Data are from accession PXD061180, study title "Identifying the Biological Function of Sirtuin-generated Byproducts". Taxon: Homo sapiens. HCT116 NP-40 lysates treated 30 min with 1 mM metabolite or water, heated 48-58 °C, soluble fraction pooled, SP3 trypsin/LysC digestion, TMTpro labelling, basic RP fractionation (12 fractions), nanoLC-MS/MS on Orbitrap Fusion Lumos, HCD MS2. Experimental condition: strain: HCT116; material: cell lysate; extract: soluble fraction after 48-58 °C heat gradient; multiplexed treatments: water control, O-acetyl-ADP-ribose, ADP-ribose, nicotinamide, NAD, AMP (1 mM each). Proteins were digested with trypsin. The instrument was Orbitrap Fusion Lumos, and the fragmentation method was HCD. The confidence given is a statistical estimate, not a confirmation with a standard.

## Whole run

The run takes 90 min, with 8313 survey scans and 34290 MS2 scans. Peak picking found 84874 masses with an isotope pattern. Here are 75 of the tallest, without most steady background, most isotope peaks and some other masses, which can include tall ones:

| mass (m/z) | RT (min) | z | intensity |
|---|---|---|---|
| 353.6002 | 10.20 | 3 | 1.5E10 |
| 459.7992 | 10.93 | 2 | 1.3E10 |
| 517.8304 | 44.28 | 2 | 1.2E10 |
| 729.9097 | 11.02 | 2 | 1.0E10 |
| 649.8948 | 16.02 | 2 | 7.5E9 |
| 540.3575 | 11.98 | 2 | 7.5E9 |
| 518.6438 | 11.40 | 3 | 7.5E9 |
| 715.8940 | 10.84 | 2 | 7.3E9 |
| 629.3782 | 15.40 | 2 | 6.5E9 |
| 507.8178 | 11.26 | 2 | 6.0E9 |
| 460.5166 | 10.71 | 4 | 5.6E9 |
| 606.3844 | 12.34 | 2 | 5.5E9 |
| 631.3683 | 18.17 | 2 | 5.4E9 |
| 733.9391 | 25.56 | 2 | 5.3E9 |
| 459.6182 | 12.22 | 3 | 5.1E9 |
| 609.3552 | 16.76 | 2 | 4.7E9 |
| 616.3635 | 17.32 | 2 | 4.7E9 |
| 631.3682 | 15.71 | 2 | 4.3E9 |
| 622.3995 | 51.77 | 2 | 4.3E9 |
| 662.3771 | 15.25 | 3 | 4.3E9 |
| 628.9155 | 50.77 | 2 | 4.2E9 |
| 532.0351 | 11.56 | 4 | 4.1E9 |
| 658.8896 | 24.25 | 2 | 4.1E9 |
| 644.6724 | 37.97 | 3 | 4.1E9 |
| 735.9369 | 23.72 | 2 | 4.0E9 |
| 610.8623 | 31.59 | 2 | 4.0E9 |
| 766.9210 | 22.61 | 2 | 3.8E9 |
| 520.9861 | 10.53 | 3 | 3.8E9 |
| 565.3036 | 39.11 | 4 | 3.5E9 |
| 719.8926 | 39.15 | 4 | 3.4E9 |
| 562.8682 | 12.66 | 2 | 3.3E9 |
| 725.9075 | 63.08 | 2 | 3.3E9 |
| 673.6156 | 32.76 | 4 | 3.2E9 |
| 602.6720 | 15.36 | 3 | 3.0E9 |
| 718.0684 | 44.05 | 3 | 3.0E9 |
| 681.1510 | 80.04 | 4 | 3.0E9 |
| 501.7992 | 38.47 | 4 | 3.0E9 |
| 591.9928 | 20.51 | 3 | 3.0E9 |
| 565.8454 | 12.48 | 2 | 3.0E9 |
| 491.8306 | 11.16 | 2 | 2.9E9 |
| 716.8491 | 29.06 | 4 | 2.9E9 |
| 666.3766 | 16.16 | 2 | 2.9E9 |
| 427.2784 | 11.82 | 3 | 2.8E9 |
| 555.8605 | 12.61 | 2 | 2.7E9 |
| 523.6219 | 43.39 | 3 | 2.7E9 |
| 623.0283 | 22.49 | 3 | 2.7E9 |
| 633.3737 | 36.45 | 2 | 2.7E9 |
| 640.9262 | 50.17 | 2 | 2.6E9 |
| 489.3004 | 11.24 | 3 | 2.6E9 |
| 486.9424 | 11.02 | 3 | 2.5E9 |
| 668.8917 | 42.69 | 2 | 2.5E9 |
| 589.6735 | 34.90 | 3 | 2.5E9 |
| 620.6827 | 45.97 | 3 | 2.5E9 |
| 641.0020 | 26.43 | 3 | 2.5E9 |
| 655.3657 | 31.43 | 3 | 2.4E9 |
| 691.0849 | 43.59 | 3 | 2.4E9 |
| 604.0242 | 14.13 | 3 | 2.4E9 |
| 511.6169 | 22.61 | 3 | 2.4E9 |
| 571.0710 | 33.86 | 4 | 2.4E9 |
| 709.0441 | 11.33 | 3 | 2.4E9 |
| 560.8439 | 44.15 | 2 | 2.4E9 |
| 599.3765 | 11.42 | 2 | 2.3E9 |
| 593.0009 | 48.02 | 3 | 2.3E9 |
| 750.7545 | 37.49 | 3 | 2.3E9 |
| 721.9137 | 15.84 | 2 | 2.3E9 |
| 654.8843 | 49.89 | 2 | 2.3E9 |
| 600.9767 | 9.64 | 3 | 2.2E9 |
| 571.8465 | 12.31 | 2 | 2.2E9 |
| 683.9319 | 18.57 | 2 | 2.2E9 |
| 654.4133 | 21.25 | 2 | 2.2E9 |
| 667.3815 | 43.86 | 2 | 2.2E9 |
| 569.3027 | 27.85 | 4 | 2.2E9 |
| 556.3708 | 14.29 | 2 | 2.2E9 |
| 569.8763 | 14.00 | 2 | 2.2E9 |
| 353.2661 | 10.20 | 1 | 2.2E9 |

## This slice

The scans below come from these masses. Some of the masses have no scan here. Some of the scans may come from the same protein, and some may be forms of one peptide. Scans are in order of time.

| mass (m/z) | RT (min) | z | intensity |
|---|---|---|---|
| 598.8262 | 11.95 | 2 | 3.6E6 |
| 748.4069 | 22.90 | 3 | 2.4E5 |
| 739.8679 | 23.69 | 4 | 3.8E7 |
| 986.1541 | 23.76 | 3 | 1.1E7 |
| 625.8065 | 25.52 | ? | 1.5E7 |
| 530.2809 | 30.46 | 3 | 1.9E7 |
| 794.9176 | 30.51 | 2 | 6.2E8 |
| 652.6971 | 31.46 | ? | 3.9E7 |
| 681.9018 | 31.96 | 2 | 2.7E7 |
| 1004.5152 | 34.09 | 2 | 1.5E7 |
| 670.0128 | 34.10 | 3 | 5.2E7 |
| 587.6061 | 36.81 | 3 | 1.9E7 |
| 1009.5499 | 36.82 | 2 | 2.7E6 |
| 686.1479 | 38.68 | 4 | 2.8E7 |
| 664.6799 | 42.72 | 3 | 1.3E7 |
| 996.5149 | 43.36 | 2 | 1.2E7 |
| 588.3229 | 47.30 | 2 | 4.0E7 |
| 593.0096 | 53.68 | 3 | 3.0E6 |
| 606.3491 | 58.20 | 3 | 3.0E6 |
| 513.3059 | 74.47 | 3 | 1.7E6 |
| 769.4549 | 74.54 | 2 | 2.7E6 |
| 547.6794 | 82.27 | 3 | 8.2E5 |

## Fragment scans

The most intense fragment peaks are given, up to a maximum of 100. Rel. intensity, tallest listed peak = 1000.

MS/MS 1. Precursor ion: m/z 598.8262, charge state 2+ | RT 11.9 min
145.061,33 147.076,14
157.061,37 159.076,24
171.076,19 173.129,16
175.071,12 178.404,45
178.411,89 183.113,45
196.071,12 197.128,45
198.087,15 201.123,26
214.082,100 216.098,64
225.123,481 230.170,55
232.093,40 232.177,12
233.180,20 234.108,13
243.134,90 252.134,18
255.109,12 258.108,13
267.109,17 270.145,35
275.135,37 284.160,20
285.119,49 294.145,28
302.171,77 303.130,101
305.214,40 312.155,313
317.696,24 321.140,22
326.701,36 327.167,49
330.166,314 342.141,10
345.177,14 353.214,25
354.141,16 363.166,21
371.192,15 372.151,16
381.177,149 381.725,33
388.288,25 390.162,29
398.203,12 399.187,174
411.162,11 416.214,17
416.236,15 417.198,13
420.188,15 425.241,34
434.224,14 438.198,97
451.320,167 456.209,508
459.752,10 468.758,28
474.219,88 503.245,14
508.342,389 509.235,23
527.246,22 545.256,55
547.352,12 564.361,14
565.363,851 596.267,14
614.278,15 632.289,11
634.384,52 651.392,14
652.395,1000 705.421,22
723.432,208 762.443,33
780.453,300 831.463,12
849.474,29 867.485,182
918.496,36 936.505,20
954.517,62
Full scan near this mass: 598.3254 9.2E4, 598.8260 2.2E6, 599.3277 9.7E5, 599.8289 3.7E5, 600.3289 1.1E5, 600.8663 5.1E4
Identified fragments: 451.320 -> y1 +K[TMTpro] | 508.342 -> y2 +G | 565.363 -> y3 +G | 652.395 -> y4 +S | 723.432 -> y5 +A | 780.453 -> y6 +G | 867.485 -> y7 +S | 954.517 -> y8 +S | 243.134 -> b2 +[Acetyl]-SL | 330.166 -> b3 +S | 417.198 -> b4 +S | 474.219 -> b5 +G | 545.256 -> b6 +A | 632.289 -> b7 +S | 547.352 -> y3-H2O | 634.384 -> y4-H2O | 705.421 -> y5-H2O | 353.214 -> y5-H2O++ | 762.443 -> y6-H2O | 381.725 -> y6-H2O++ | 849.474 -> y7-H2O | 425.241 -> y7-H2O++ | 936.505 -> y8-H2O | 468.758 -> y8-H2O++ | 225.123 -> b2-H2O | 312.155 -> b3-H2O | 399.187 -> b4-H2O | 456.209 -> b5-H2O | 527.246 -> b6-H2O | 614.278 -> b7-H2O | 302.171 -> a3 | 145.061 -> int(SG) | 147.076 -> int(SS-CO) | 157.061 -> int(SS-H2O) | 159.076 -> int(AS) | 173.129 -> int(LS-CO) | 175.071 -> int(SS) | 183.113 -> int(LS-H2O) | 198.087 -> int(SGA-H2O) | 201.123 -> int(LS) | 214.082 -> int(SSG-H2O) | 216.098 -> int(SGA) | 232.093 -> int(SSG) | 303.130 -> int(SSGA) | 345.177 -> int(LSSG) | 305.214 -> intact tag
Possible sequences:
1. [Acetyl]-SLSSGASGGK[TMTpro] (0.99)

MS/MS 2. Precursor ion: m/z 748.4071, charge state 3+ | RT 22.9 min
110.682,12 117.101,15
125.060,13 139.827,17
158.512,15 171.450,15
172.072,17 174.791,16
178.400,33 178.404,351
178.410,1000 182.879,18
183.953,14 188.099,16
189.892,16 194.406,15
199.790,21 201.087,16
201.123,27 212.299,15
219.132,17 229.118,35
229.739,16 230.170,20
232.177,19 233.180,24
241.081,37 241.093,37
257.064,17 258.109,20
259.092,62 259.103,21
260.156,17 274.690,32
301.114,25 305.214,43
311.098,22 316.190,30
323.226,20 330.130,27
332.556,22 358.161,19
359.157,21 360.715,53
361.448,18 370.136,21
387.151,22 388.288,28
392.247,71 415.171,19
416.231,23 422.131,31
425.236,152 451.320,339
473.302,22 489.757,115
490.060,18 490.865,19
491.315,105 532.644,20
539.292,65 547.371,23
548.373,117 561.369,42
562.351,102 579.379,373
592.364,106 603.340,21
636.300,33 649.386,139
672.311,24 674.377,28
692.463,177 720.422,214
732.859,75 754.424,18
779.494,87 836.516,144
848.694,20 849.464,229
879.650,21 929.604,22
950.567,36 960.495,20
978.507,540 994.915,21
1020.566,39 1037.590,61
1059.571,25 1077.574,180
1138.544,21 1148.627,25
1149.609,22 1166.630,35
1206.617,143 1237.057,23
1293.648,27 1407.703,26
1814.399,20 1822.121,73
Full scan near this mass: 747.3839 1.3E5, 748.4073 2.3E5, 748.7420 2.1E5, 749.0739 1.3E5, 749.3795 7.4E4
Identified fragments: 451.320 -> y1 +K[TMTpro] | 579.379 -> y2 +Q | 692.463 -> y3 +L | 779.494 -> y4 +S | 836.516 -> y5 +G | 950.567 -> y6 +N | 1037.590 -> y7 +S | 1166.630 -> y8 +E | 392.247 -> b1 +[TMTpro]-S | 491.315 -> b2 +V | 592.364 -> b3 +T | 649.386 -> b4 +G | 720.422 -> b5 +A | 849.464 -> b6 +E | 978.507 -> b7 +E | 1077.574 -> b8 +V | 1206.617 -> b9 +E | 1293.648 -> b10 +S | 1407.703 -> b11 +N | 561.369 -> y2-H2O | 562.351 -> y2-NH3 | 1020.566 -> y7-NH3 | 1148.627 -> y8-H2O | 1149.609 -> y8-NH3 | 473.302 -> b2-H2O | 960.495 -> b7-H2O | 1059.571 -> b8-H2O | 172.072 -> int(NG) | 201.087 -> int(AE) | 201.123 -> int(VT) | 229.118 -> int(EV) | 241.081 -> int(EE-H2O) | 241.093 -> int(SNG-H2O) | 258.109 -> int(GAE) | 259.092 -> int(EE) | 259.103 -> int(SNG) | 330.130 -> int(AEE) | 358.161 -> int(EEV) | 359.157 -> int(TGAE) | 387.151 -> int(GAEE) | 305.214 -> intact tag
Possible sequences:
1. [TMTpro]-SVTGAEEVESNGSLQK[TMTpro] (0.99)

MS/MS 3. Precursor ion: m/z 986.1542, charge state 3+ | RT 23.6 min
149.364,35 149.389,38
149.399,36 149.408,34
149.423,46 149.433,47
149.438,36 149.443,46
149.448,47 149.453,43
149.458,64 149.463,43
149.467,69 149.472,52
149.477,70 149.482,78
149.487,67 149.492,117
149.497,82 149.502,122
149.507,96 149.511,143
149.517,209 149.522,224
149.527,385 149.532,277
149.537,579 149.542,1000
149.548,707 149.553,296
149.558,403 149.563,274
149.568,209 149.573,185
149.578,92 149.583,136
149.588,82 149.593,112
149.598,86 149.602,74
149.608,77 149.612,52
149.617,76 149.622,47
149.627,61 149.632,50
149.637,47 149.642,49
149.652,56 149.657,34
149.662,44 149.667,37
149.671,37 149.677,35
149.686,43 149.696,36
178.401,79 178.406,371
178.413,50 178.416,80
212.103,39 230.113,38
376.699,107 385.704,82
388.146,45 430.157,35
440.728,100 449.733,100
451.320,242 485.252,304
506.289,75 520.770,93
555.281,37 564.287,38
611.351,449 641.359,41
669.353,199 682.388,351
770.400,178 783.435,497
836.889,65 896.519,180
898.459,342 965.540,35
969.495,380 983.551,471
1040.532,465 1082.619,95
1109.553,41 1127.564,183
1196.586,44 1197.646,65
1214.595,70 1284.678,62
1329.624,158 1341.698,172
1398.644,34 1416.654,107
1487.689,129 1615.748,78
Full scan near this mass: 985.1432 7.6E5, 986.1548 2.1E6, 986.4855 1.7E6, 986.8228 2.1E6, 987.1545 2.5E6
Identified fragments: 451.320 -> y1 +K[TMTpro] | 611.351 -> y2 +C[Carbamidomethyl] | 682.388 -> y3 +A | 783.435 -> y4 +T | 896.519 -> y5 +L | 983.551 -> y6 +S | 1082.619 -> y7 +V | 1197.646 -> y8 +D | 1284.678 -> y9 +S | 1341.698 -> y10 +G | 506.289 -> b3 +[TMTpro]-GGS | 669.353 -> b4 +Y | 770.400 -> b5 +T | 898.459 -> b6 +Q | 969.495 -> b7 +A | 1040.532 -> b8 +A | 1127.564 -> b9 +S | 1214.595 -> b10 +S | 1329.624 -> b11 +D | 1416.654 -> b12 +S | 1487.689 -> b13 +A | 1615.748 -> b14 +Q | 965.540 -> y6-H2O | 1109.553 -> b9-H2O | 1196.586 -> b10-H2O | 1398.644 -> b12-H2O | 641.359 -> a4 | 212.103 -> int(AAS-H2O) | 230.113 -> int(AAS) | 388.146 -> int(QGSD)
Possible sequences:
1. [TMTpro]-GGSYTQAASSDSAQGSDVSLTAC[Carbamidomethyl]K[TMTpro] (0.99)

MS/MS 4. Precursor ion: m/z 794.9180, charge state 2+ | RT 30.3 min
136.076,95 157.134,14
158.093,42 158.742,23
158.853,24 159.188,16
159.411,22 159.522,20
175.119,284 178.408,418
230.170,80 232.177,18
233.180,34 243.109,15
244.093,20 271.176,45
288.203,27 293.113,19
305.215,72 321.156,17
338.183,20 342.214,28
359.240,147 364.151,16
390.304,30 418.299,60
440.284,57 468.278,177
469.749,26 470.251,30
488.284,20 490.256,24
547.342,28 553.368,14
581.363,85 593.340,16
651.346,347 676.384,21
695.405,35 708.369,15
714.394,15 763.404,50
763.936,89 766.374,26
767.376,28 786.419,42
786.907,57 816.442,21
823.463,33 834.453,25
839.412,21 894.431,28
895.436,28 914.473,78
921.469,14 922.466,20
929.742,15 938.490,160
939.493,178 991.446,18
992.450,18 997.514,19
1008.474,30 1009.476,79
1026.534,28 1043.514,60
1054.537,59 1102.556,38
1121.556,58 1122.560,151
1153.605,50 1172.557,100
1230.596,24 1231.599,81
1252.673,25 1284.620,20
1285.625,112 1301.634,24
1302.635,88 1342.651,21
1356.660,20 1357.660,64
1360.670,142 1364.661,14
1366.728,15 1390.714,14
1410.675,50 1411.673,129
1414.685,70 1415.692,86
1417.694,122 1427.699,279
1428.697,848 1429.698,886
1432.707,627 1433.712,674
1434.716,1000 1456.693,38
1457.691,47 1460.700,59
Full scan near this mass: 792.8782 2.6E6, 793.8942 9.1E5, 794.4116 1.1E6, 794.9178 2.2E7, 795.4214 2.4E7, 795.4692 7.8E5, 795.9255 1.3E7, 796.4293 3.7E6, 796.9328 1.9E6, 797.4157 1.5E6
Identified fragments: 175.119 -> y1 +R | 288.203 -> y2 +L | 359.240 -> y3 +A | 488.284 -> y4 +E | 651.346 -> y5 +Y | 766.374 -> y6 +D | 894.431 -> y7 +Q | 1008.474 -> y8 +N | 1121.556 -> y9 +L | 468.278 -> b1 +[TMTpro]-Y | 581.363 -> b2 +L | 695.405 -> b3 +N | 823.463 -> b4 +Q | 938.490 -> b5 +D | 1230.596 -> b7 +YE | 1301.634 -> b8 +A | 158.093 -> y1-NH3 | 271.176 -> y2-NH3 | 342.214 -> y3-NH3 | 991.446 -> y8-NH3 | 921.469 -> b5-NH3 | 440.284 -> a1 | 553.368 -> a2 | 136.076 -> Imm-Y | 305.215 -> intact tag | 895.436 -> y7 13C | 939.493 -> b5 13C | 992.450 -> y8-NH3 13C
Possible sequences:
1. [TMTpro]-YLNQDYEALR (0.99)
Looks chimeric with: [TMTpro]-IEEGTYGVVYR (2+), giving 338.183 -> y2 | 547.342 -> b2 | 593.340 -> y5 | 676.384 -> b3 | 834.453 -> b5 | 914.473 -> y8 | 997.514 -> b6 | 1043.514 -> y9 | 1054.537 -> b7 | 1153.605 -> b8 | 1172.557 -> y10 | 1252.673 -> b9

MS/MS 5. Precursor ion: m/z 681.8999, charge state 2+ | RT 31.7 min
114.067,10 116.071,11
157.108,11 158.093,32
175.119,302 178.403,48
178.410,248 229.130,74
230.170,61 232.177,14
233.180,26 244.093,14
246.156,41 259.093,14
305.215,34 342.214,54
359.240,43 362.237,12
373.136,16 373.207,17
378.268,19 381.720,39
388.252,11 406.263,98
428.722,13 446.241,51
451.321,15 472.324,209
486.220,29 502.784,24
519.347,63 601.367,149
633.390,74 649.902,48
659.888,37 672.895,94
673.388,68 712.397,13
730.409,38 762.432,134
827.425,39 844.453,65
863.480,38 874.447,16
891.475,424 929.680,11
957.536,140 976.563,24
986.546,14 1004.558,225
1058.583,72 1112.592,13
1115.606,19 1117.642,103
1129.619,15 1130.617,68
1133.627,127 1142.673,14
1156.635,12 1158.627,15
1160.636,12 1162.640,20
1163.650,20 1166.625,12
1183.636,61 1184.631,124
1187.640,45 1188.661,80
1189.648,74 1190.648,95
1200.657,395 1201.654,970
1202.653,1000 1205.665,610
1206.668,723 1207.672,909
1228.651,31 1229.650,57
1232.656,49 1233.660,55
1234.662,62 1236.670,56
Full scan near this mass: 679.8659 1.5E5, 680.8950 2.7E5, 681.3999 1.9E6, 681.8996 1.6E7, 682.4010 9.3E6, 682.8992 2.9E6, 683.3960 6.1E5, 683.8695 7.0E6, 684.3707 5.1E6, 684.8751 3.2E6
Identified fragments: 175.119 -> y1 +R | 246.156 -> y2 +A | 359.240 -> y3 +L | 472.324 -> y4 +I | 601.367 -> y5 +E | 730.409 -> y6 +E | 844.453 -> y7 +N | 957.536 -> y8 +L | 406.263 -> b1 +[TMTpro]-T | 519.347 -> b2 +L | 633.390 -> b3 +N | 762.432 -> b4 +E | 891.475 -> b5 +E | 1004.558 -> b6 +I | 1117.642 -> b7 +L | 157.108 -> y1-H2O | 158.093 -> y1-NH3 | 229.130 -> y2-NH3 | 342.214 -> y3-NH3 | 712.397 -> y6-H2O | 827.425 -> y7-NH3 | 874.447 -> b5-NH3 | 986.546 -> b6-H2O | 378.268 -> a1 | 863.480 -> a5 | 976.563 -> a6 | 672.895 -> p-H2O++ | 673.388 -> p-NH3++ | 373.136 -> int(NEE) | 486.220 -> int(LNEE) | 305.215 -> intact tag
Possible sequences:
1. [TMTpro]-TLNEEILAR (0.99)

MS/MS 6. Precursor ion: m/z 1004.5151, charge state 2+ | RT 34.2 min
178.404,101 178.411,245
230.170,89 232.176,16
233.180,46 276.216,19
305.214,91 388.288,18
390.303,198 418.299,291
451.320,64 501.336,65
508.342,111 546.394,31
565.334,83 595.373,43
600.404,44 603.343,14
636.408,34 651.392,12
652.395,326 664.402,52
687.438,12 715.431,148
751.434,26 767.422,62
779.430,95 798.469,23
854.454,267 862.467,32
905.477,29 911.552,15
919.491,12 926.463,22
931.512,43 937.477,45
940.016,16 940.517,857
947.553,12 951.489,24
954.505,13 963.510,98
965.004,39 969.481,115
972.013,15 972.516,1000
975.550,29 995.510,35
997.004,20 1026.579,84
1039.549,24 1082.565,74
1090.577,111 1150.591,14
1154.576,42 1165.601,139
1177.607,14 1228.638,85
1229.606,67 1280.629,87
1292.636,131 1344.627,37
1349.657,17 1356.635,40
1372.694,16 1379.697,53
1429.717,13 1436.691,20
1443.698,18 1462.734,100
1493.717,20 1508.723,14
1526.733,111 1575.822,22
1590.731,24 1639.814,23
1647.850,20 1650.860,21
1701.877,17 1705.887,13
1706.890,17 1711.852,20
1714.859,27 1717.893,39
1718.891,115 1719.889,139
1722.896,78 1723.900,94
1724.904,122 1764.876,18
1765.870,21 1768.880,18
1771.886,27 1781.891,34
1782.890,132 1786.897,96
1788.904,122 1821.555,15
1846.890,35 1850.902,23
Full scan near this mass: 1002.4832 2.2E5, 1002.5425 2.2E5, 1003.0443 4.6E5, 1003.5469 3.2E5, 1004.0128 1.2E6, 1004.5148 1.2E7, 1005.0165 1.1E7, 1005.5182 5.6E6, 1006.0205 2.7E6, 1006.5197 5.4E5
Identified fragments: 451.320 -> y1 +K[TMTpro] | 508.342 -> y2 +G | 595.373 -> y3 +S | 652.395 -> y4 +G | 767.422 -> y5 +D | 854.454 -> y6 +S | 969.481 -> y7 +D | 1082.565 -> y8 +L | 1229.606 -> y9 +M[Oxidation] | 1344.627 -> y10 +D | 1443.698 -> y11 +V | 1590.731 -> y12 +M[Oxidation] | 418.299 -> b1 +[TMTpro]-I | 565.334 -> b2 +M[Oxidation] | 664.402 -> b3 +V | 779.430 -> b4 +D | 926.463 -> b5 +M[Oxidation] | 1039.549 -> b6 +L | 1154.576 -> b7 +D | 1356.635 -> b9 +SD | 1165.601 -> y9-CH4SO | 1280.629 -> y10-CH4SO | 1379.697 -> y11-CH4SO | 1526.733 -> y12-CH4SO | 501.336 -> b2-CH4SO | 600.404 -> b3-CH4SO | 715.431 -> b4-CH4SO | 862.467 -> b5-CH4SO | 975.550 -> b6-CH4SO | 1090.577 -> b7-CH4SO | 1177.607 -> b8-CH4SO | 1292.636 -> b9-CH4SO | 1349.657 -> b10-CH4SO | 1436.691 -> b11-CH4SO | 1493.717 -> b12-CH4SO | 390.303 -> a1 | 636.408 -> a3 | 751.434 -> a4 | 972.516 -> p-CH4SO++ | 995.510 -> p-H2O++ | 305.214 -> intact tag
Possible sequences:
1. [TMTpro]-IM[Oxidation]VDM[Oxidation]LDSDGSGK[TMTpro] (0.99)

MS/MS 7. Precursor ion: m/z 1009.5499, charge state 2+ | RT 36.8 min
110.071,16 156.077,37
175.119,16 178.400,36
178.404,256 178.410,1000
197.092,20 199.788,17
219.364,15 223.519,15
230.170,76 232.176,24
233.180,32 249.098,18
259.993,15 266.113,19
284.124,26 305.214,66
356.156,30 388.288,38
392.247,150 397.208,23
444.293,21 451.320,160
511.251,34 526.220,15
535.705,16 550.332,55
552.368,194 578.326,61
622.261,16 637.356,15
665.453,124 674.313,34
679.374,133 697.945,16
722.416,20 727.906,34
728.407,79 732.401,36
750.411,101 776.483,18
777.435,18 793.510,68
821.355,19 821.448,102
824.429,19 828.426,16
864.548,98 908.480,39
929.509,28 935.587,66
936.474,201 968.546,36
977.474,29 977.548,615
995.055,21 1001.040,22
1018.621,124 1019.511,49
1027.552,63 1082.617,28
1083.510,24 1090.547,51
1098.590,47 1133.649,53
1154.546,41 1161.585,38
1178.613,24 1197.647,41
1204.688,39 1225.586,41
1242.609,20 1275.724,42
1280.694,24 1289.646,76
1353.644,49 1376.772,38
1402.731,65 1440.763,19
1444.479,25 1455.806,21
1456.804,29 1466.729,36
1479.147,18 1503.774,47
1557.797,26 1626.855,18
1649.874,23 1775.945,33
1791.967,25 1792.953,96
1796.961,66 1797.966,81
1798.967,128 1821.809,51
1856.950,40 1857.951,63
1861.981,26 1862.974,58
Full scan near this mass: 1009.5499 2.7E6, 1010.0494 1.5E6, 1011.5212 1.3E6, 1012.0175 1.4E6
Identified fragments: 451.320 -> y1 +K[TMTpro] | 552.368 -> y2 +T | 665.453 -> y3 +I | 793.510 -> y4 +Q | 864.548 -> y5 +A | 935.587 -> y6 +A | 1082.617 -> y7 +M[Oxidation] | 1197.647 -> y8 +D | 1440.763 -> y11 +TAA | 1626.855 -> y12 +W | 392.247 -> b1 +[TMTpro]-S | 578.326 -> b2 +W | 679.374 -> b3 +T | 750.411 -> b4 +A | 821.448 -> b5 +A | 936.474 -> b6 +D | 1083.510 -> b7 +M[Oxidation] | 1154.546 -> b8 +A | 1225.586 -> b9 +A | 1353.644 -> b10 +Q | 1466.729 -> b11 +I | 776.483 -> y4-NH3 | 1018.621 -> y7-CH4SO | 1133.649 -> y8-CH4SO | 1204.688 -> y9-CH4SO | 1275.724 -> y10-CH4SO | 1376.772 -> y11-CH4SO | 732.401 -> b4-H2O | 1019.511 -> b7-CH4SO | 1090.547 -> b8-CH4SO | 1161.585 -> b9-CH4SO | 1289.646 -> b10-CH4SO | 1402.731 -> b11-CH4SO | 1503.774 -> b12-CH4SO | 550.332 -> a2 | 722.416 -> a4 | 908.480 -> a6 | 977.548 -> p-CH4SO++ | 1001.040 -> p-NH3++ | 305.214 -> intact tag
Possible sequences:
1. [TMTpro]-SWTAADM[Oxidation]AAQITK[TMTpro] (0.99)

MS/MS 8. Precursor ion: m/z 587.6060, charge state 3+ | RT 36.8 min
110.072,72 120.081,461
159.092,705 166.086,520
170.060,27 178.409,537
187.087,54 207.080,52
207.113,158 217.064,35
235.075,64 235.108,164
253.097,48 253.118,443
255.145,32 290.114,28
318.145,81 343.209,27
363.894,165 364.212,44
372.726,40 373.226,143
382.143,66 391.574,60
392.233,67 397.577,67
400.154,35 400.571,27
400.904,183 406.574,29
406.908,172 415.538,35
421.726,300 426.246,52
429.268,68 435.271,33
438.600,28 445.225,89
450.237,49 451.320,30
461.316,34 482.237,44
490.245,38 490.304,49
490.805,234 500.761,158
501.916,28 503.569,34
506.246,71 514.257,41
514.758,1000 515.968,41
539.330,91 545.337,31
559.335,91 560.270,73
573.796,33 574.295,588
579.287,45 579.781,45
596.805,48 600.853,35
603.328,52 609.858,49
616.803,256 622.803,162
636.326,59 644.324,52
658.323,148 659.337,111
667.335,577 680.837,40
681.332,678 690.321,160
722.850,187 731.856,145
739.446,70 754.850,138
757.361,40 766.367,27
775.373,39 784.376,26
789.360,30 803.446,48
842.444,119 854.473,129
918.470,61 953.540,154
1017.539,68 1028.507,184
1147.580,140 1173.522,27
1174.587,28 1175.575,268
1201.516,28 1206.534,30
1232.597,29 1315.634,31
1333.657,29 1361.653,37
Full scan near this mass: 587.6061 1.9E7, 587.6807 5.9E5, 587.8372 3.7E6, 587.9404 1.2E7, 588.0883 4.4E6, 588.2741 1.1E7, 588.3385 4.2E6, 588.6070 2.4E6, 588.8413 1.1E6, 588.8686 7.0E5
Identified fragments: 166.086 -> y1 +F | 253.118 -> y2 +S | 400.154 -> y3 +M[Oxidation] | 461.316 -> b1 +[TMTpro]-R | 364.212 -> b3++ +HE | 842.444 -> b4 +D | 421.726 -> b4++ | 450.237 -> b5++ +G | 1028.507 -> b6 +E | 514.758 -> b6++ | 1175.575 -> b7 +F | 1361.653 -> b8 +W | 681.332 -> b8++ | 754.850 -> b9++ +M[Oxidation] | 235.108 -> y2-H2O | 382.143 -> y3-H2O | 506.246 -> b6-NH3++ | 579.287 -> b7-H2O++ | 579.781 -> b7-NH3++ | 789.360 -> b10-H2O++ | 1147.580 -> a7 | 1333.657 -> a8 | 207.080 -> int(M[Oxidation]S-CO) | 217.064 -> int(M[Oxidation]S-H2O) | 235.075 -> int(M[Oxidation]S) | 110.072 -> Imm-H | 120.081 -> Imm-F | 159.092 -> Imm-W
Possible sequences:
1. [TMTpro]-RHEDGEFWM[Oxidation]SF (0.99)

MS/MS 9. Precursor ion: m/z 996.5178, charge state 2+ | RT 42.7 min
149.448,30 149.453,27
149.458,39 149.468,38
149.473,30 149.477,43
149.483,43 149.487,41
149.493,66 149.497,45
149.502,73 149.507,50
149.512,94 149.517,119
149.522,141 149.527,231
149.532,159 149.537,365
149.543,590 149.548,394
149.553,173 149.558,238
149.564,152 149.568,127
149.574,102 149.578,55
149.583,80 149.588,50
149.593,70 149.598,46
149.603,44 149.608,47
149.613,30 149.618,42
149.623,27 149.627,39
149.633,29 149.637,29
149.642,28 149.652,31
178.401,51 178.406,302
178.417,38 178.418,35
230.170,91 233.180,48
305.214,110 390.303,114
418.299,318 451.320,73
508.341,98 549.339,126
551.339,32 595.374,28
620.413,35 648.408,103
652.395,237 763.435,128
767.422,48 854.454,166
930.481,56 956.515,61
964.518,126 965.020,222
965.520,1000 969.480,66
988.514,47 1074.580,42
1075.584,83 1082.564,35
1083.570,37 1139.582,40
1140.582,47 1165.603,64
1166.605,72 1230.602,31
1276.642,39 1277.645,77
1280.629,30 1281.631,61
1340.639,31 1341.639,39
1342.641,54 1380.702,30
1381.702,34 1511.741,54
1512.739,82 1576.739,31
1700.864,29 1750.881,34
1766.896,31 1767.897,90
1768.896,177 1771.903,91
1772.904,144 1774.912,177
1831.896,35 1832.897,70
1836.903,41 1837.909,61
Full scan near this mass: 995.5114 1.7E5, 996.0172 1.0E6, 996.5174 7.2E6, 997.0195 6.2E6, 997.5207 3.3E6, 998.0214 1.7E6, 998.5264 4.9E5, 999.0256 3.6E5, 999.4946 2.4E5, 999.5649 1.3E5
Compared with scan 6, this peptide measures about 15.99 Da lighter. The peaks in common include that scan's y1, y2, y3, y4, y5, y6, y7 and y8. Shifted by that mass: scan 6's b2 to 549.339, b3 to 648.408, b4 to 763.435, b9 to 1340.639.
Identified fragments: 451.320 -> y1 +K[TMTpro] | 508.341 -> y2 +G | 595.374 -> y3 +S | 652.395 -> y4 +G | 767.422 -> y5 +D | 854.454 -> y6 +S | 969.480 -> y7 +D | 1082.564 -> y8 +L | 418.299 -> b1 +[TMTpro]-I | 549.339 -> b2 +M | 648.408 -> b3 +V | 763.435 -> b4 +D | 1340.639 -> b9 | 1165.603 -> y9-CH4SO | 1280.629 -> y10-CH4SO | 1074.580 -> b7-CH4SO | 1276.642 -> b9-CH4SO | 390.303 -> a1 | 620.413 -> a3 | 964.518 -> p-CH4SO++ | 305.214 -> intact tag | 965.020 -> p-CH4SO++ 13C | 1083.570 -> y8 13C | 1166.605 -> y9-CH4SO 13C | 1341.639 -> b9 13C | 1342.641 -> b9 13C2
Possible sequences:
1. [TMTpro]-IMVDM[Oxidation]LDSDGSGK[TMTpro] (0.99)

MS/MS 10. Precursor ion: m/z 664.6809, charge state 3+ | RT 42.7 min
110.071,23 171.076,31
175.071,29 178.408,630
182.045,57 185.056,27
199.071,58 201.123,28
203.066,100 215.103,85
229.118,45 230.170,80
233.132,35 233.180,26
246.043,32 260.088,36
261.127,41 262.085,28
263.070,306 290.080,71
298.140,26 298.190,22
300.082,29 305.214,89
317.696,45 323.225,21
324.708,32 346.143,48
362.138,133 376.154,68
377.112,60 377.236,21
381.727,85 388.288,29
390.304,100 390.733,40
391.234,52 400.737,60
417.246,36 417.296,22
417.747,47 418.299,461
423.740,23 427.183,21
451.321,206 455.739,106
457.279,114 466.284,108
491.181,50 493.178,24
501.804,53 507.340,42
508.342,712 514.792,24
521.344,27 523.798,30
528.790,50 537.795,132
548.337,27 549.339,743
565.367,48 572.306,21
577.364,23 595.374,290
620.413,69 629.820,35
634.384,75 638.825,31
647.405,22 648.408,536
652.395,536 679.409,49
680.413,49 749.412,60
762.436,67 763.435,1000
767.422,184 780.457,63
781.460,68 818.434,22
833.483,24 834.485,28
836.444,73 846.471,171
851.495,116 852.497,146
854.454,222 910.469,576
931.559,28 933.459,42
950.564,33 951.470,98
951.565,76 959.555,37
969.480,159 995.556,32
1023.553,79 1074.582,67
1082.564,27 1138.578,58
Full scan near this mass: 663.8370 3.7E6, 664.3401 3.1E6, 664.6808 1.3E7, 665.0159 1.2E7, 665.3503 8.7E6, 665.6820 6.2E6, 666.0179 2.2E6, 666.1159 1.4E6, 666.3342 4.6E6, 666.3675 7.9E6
The same neutral mass as scan 9, in a different charge state and at about the same time. Recurring here: that scan's y1, y2, y3, y4, y5, y6, y7 and y8.
Identified fragments: 451.321 -> y1 +K[TMTpro] | 508.342 -> y2 +G | 595.374 -> y3 +S | 298.190 -> y3++ | 652.395 -> y4 +G | 767.422 -> y5 +D | 854.454 -> y6 +S | 969.480 -> y7 +D | 1082.564 -> y8 +L | 418.299 -> b1 +[TMTpro]-I | 549.339 -> b2 +M | 648.408 -> b3 +V | 763.435 -> b4 +D | 910.469 -> b5 +M[Oxidation] | 1023.553 -> b6 +L | 1138.578 -> b7 +D | 577.364 -> y3-H2O | 634.384 -> y4-H2O | 317.696 -> y4-H2O++ | 749.412 -> y5-H2O | 836.444 -> y6-H2O | 951.470 -> y7-H2O | 846.471 -> b5-CH4SO | 959.555 -> b6-CH4SO | 1074.582 -> b7-CH4SO | 390.304 -> a1 | 521.344 -> a2 | 620.413 -> a3 | 995.556 -> a6 | 175.071 -> int(DS-CO) | 185.056 -> int(DS-H2O) | 201.123 -> int(LD-CO) | 203.066 -> int(DS) | 215.103 -> int(VD) | 229.118 -> int(LD) | 233.132 -> int(M[Oxidation]L-CO) | 260.088 -> int(SDG) | 261.127 -> int(M[Oxidation]L) | 263.070 -> int(DM[Oxidation]) | 346.143 -> int(MVD) | 362.138 -> int(VDM[Oxidation]) | 376.154 -> int(DM[Oxidation]L) | 491.181 -> int(DM[Oxidation]LD) | 493.178 -> int(MVDM[Oxidation]) | 305.214 -> intact tag
Possible sequences:
1. [TMTpro]-IMVDM[Oxidation]LDSDGSGK[TMTpro] (0.99)

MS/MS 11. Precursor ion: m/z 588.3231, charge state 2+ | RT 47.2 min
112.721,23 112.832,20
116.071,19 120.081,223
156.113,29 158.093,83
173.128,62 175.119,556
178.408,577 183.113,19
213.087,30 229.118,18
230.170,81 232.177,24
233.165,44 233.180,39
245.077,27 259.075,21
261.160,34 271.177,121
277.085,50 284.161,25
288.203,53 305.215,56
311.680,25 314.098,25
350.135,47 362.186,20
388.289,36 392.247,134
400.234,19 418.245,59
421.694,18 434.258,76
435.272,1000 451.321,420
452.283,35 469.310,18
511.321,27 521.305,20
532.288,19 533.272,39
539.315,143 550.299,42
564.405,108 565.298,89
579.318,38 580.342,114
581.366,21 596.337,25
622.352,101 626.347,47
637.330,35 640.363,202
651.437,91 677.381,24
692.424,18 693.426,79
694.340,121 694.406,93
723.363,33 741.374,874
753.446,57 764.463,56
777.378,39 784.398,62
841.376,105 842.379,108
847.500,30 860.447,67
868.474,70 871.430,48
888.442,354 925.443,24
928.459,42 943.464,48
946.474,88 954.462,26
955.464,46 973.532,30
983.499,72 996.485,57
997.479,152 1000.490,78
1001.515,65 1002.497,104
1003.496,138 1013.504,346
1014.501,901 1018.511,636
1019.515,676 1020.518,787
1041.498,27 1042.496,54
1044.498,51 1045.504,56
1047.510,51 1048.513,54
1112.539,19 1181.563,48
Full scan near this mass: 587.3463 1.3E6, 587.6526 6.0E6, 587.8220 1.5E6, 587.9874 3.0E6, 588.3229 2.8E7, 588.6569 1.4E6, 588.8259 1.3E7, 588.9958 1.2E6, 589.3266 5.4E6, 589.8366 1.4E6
Identified fragments: 175.119 -> y1 +R | 288.203 -> y2 +L | 435.272 -> y3 +F | 550.299 -> y4 +D | 637.330 -> y5 +S | 784.398 -> y6 +F | 392.247 -> b1 +[TMTpro]-S | 539.315 -> b2 +F | 626.347 -> b3 +S | 741.374 -> b4 +D | 888.442 -> b5 +F | 158.093 -> y1-NH3 | 271.177 -> y2-NH3 | 418.245 -> y3-NH3 | 532.288 -> y4-H2O | 533.272 -> y4-NH3 | 521.305 -> b2-H2O | 723.363 -> b4-H2O | 511.321 -> a2 | 860.447 -> a5 | 579.318 -> p-H2O++ | 350.135 -> int(FSD) | 120.081 -> Imm-F | 305.215 -> intact tag
Possible sequences:
1. [TMTpro]-SFSDFLR (0.99)

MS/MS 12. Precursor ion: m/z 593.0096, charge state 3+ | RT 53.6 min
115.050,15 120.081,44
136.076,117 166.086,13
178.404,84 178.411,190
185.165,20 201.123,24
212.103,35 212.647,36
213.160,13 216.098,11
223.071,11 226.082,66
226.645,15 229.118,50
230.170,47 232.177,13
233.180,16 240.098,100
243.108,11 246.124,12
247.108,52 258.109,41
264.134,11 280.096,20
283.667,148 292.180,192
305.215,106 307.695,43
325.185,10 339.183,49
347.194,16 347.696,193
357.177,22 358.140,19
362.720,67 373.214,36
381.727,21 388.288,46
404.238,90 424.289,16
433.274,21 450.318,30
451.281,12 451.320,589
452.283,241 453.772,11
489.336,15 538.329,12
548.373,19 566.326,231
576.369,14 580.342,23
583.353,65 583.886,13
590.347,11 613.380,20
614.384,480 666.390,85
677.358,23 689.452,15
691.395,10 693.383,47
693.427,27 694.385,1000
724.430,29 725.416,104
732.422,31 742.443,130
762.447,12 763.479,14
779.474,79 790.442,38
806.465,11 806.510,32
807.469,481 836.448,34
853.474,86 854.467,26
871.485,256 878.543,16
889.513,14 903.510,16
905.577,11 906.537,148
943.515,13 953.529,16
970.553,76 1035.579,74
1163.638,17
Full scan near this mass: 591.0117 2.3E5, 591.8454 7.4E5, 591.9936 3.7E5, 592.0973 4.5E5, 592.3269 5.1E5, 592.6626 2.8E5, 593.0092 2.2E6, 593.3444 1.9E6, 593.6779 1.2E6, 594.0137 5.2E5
Identified fragments: 451.320 -> y1 +K[TMTpro] | 614.384 -> y2 +Y | 307.695 -> y2++ | 742.443 -> y3 +Q | 871.485 -> y4 +E | 970.553 -> y5 +V | 452.283 -> b1 +[TMTpro]-F | 566.326 -> b2 +N | 694.385 -> b3 +Q | 807.469 -> b4 +L | 906.537 -> b5 +V | 1035.579 -> b6 +E | 1163.638 -> b7 +Q | 724.430 -> y3-H2O | 725.416 -> y3-NH3 | 853.474 -> y4-H2O | 953.529 -> y5-NH3 | 677.358 -> b3-NH3 | 790.442 -> b4-NH3 | 889.513 -> b5-NH3 | 424.289 -> a1 | 538.329 -> a2 | 666.390 -> a3 | 779.474 -> a4 | 878.543 -> a5 | 185.165 -> int(LV-CO) | 201.123 -> int(VE-CO) | 213.160 -> int(LV) | 229.118 -> int(VE) | 240.098 -> int(EQ-H2O) | 243.108 -> int(NQ) | 258.109 -> int(EQ) | 357.177 -> int(VEQ) | 120.081 -> Imm-F | 136.076 -> Imm-Y | 305.215 -> intact tag
Possible sequences:
1. [TMTpro]-FNQLVEQYK[TMTpro] (0.99)

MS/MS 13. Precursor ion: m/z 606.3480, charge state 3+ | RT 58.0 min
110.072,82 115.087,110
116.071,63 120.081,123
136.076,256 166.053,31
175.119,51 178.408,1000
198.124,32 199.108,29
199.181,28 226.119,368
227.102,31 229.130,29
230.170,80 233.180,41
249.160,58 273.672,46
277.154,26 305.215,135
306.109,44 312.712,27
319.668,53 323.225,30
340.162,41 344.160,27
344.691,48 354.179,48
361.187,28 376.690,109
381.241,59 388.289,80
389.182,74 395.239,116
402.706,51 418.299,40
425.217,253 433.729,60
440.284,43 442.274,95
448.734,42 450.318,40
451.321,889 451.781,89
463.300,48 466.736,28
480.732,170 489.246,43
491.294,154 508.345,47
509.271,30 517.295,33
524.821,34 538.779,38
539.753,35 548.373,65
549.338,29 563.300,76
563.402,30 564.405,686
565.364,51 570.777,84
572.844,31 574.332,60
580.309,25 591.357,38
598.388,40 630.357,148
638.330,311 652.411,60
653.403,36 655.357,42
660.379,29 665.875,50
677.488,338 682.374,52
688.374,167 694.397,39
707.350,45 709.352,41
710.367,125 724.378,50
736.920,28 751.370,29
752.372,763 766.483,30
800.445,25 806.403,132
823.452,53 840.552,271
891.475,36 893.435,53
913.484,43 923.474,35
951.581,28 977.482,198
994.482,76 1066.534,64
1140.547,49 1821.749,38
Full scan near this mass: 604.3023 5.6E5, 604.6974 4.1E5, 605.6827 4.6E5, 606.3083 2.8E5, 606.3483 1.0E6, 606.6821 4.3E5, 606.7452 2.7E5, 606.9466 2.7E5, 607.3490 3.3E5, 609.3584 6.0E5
Identified fragments: 451.321 -> y1 +K[TMTpro] | 564.405 -> y2 +I | 677.488 -> y3 +L | 840.552 -> y4 +Y | 491.294 -> b1 +[TMTpro]-W | 638.330 -> b2 +M[Oxidation] | 752.372 -> b3 +N | 977.482 -> b5 +PQ | 1140.547 -> b6 +Y | 951.581 -> y5-NH3 | 524.821 -> y6-NH3++ | 655.357 -> y8-NH3++ | 574.332 -> b2-CH4SO | 688.374 -> b3-CH4SO | 913.484 -> b5-CH4SO | 463.300 -> a1 | 724.378 -> a3 | 340.162 -> int(NPQ) | 389.182 -> int(PQY) | 136.076 -> Imm-Y | 305.215 -> intact tag
Possible sequences:
1. [TMTpro]-WM[Oxidation]NPQYLIK[TMTpro] (0.99)

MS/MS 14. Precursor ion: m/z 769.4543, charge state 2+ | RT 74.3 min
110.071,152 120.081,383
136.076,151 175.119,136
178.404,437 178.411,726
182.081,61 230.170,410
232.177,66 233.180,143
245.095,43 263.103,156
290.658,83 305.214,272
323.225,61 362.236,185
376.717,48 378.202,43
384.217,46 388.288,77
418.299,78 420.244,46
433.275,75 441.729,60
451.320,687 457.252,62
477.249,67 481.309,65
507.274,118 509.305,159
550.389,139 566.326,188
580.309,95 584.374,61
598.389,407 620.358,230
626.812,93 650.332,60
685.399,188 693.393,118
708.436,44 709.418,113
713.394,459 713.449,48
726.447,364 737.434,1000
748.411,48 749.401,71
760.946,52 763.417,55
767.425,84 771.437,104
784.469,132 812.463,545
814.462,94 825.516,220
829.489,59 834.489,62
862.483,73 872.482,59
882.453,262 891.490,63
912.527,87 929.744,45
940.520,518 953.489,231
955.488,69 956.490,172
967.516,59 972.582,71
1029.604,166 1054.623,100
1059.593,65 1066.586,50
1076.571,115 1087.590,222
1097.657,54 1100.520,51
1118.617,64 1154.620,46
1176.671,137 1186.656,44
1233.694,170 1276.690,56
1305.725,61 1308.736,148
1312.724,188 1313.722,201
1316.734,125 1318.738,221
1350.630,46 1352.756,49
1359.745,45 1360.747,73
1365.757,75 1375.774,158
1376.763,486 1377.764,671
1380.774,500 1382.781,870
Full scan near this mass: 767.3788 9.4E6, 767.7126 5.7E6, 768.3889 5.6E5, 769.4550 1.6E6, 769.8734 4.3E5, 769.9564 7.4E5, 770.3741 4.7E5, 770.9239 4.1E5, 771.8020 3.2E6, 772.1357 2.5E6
Identified fragments: 451.320 -> y1 +K[TMTpro] | 598.389 -> y2 +F | 726.447 -> y3 +Q | 825.516 -> y4 +V | 972.582 -> y5 +F | 1029.604 -> y6 +G | 1176.671 -> y7 +F | 362.236 -> b1 +[TMTpro]-G | 509.305 -> b2 +F | 566.326 -> b3 +G | 713.394 -> b4 +F | 812.463 -> b5 +V | 940.520 -> b6 +Q | 1087.590 -> b7 +F | 708.436 -> y3-H2O | 709.418 -> y3-NH3 | 481.309 -> a2 | 685.399 -> a4 | 784.469 -> a5 | 912.527 -> a6 | 1059.593 -> a7 | 760.946 -> p-NH3++ | 120.081 -> Imm-F | 305.214 -> intact tag
Possible sequences:
1. [TMTpro]-GFGFVQFK[TMTpro] (0.99)

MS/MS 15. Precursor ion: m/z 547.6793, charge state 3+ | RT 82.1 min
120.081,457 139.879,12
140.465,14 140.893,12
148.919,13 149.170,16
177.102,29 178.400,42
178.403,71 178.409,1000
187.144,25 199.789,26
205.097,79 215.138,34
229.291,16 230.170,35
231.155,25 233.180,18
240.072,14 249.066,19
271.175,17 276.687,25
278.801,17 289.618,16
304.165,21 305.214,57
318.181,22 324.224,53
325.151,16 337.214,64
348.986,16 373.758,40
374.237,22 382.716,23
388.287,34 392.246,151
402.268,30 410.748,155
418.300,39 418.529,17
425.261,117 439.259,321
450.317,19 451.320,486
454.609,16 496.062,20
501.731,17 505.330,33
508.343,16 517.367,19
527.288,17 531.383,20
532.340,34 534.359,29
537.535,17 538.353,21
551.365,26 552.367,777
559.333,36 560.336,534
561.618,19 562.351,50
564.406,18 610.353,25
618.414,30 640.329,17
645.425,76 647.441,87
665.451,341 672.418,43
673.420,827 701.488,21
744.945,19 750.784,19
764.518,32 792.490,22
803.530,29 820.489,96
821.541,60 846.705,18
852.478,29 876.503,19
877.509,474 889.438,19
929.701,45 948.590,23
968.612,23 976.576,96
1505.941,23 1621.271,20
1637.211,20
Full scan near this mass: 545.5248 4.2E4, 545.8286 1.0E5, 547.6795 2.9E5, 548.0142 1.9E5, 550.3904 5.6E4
Identified fragments: 451.320 -> y1 +K[TMTpro] | 552.367 -> y2 +T | 276.687 -> y2++ | 665.451 -> y3 +L | 764.518 -> y4 +V | 821.541 -> y5 +G | 968.612 -> y6 +F | 392.246 -> b1 +[TMTpro]-S | 560.336 -> b3 +PA | 673.420 -> b4 +I | 820.489 -> b5 +F | 877.509 -> b6 +G | 976.576 -> b7 +V | 534.359 -> y2-H2O | 647.441 -> y3-H2O | 324.224 -> y3-H2O++ | 373.758 -> y4-H2O++ | 803.530 -> y5-H2O | 402.268 -> y5-H2O++ | 532.340 -> a3 | 645.425 -> a4 | 792.490 -> a5 | 177.102 -> int(FG-CO) | 187.144 -> int(LT-CO) | 205.097 -> int(FG) | 215.138 -> int(LT) | 304.165 -> int(FGV) | 318.181 -> int(IFG) | 120.081 -> Imm-F | 305.214 -> intact tag
Possible sequences:
1. [TMTpro]-SPAIFGVLTK[TMTpro] (0.99)

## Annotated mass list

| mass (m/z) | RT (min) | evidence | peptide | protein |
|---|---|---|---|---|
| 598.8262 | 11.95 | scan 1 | [Acetyl]-SLSSGASGGK[TMTpro] | ZNF609 |
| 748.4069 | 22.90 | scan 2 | [TMTpro]-SVTGAEEVESNGSLQK[TMTpro] | CAPN2 |
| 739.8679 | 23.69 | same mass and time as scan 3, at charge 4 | [TMTpro]-GGSYTQAASSDSAQGSDVSLTAC[Carbamidomethyl]K[TMTpro] | HLA-A |
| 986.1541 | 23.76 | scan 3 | [TMTpro]-GGSYTQAASSDSAQGSDVSLTAC[Carbamidomethyl]K[TMTpro] | HLA-A |
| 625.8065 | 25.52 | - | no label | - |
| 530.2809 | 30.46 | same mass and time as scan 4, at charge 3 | [TMTpro]-YLNQDYEALR | CAPN2 |
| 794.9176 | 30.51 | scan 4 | [TMTpro]-YLNQDYEALR | CAPN2 |
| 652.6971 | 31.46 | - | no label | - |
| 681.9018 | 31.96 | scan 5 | [TMTpro]-TLNEEILAR | CAPN2 |
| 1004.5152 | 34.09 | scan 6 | [TMTpro]-IM[Oxidation]VDM[Oxidation]LDSDGSGK[TMTpro] | CAPN2 |
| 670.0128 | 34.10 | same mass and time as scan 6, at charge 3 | [TMTpro]-IM[Oxidation]VDM[Oxidation]LDSDGSGK[TMTpro] | CAPN2 |
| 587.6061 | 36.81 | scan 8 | [TMTpro]-RHEDGEFWM[Oxidation]SF | CAPN2 |
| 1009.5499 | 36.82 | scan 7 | [TMTpro]-SWTAADM[Oxidation]AAQITK[TMTpro] | HLA-A (or a close relative) |
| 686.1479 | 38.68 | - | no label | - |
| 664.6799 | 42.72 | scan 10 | [TMTpro]-IMVDM[Oxidation]LDSDGSGK[TMTpro] | CAPN2 |
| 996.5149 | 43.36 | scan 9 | [TMTpro]-IMVDM[Oxidation]LDSDGSGK[TMTpro] | CAPN2 |
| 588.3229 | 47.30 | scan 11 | [TMTpro]-SFSDFLR | CAPN2 |
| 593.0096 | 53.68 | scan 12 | [TMTpro]-FNQLVEQYK[TMTpro] | RBM28 |
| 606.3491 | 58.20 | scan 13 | [TMTpro]-WM[Oxidation]NPQYLIK[TMTpro] | CAPN2 |
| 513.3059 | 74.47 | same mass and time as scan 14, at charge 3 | [TMTpro]-GFGFVQFK[TMTpro] | RBM28 |
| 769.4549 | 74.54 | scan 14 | [TMTpro]-GFGFVQFK[TMTpro] | RBM28 |
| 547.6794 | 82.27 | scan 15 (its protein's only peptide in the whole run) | [TMTpro]-SPAIFGVLTK[TMTpro] | ATR (rests on one peptide) |

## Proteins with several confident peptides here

- Scans 2, 4, 5, 6, 8, 9, 10, 11 and 13: 7 peptides of Calpain-2 catalytic subunit (CAPN2, P17655). These scans cover residues 27-36, 115-123, 265-280, 318-333, 382-390 and 579-591 of its 700 residues.
- Scans 3 and 7: 2 peptides of HLA class I histocompatibility antigen, A alpha chain (HLA-A, P04439). These scans cover residues 156-168 and 341-364 of its 365 residues. 1 of the peptides could also come from a close relative.
- Scans 12 and 14: 2 peptides of RNA-binding protein 28 (RBM28, Q9NW13). These scans cover residues 155-162 and 730-738 of its 759 residues.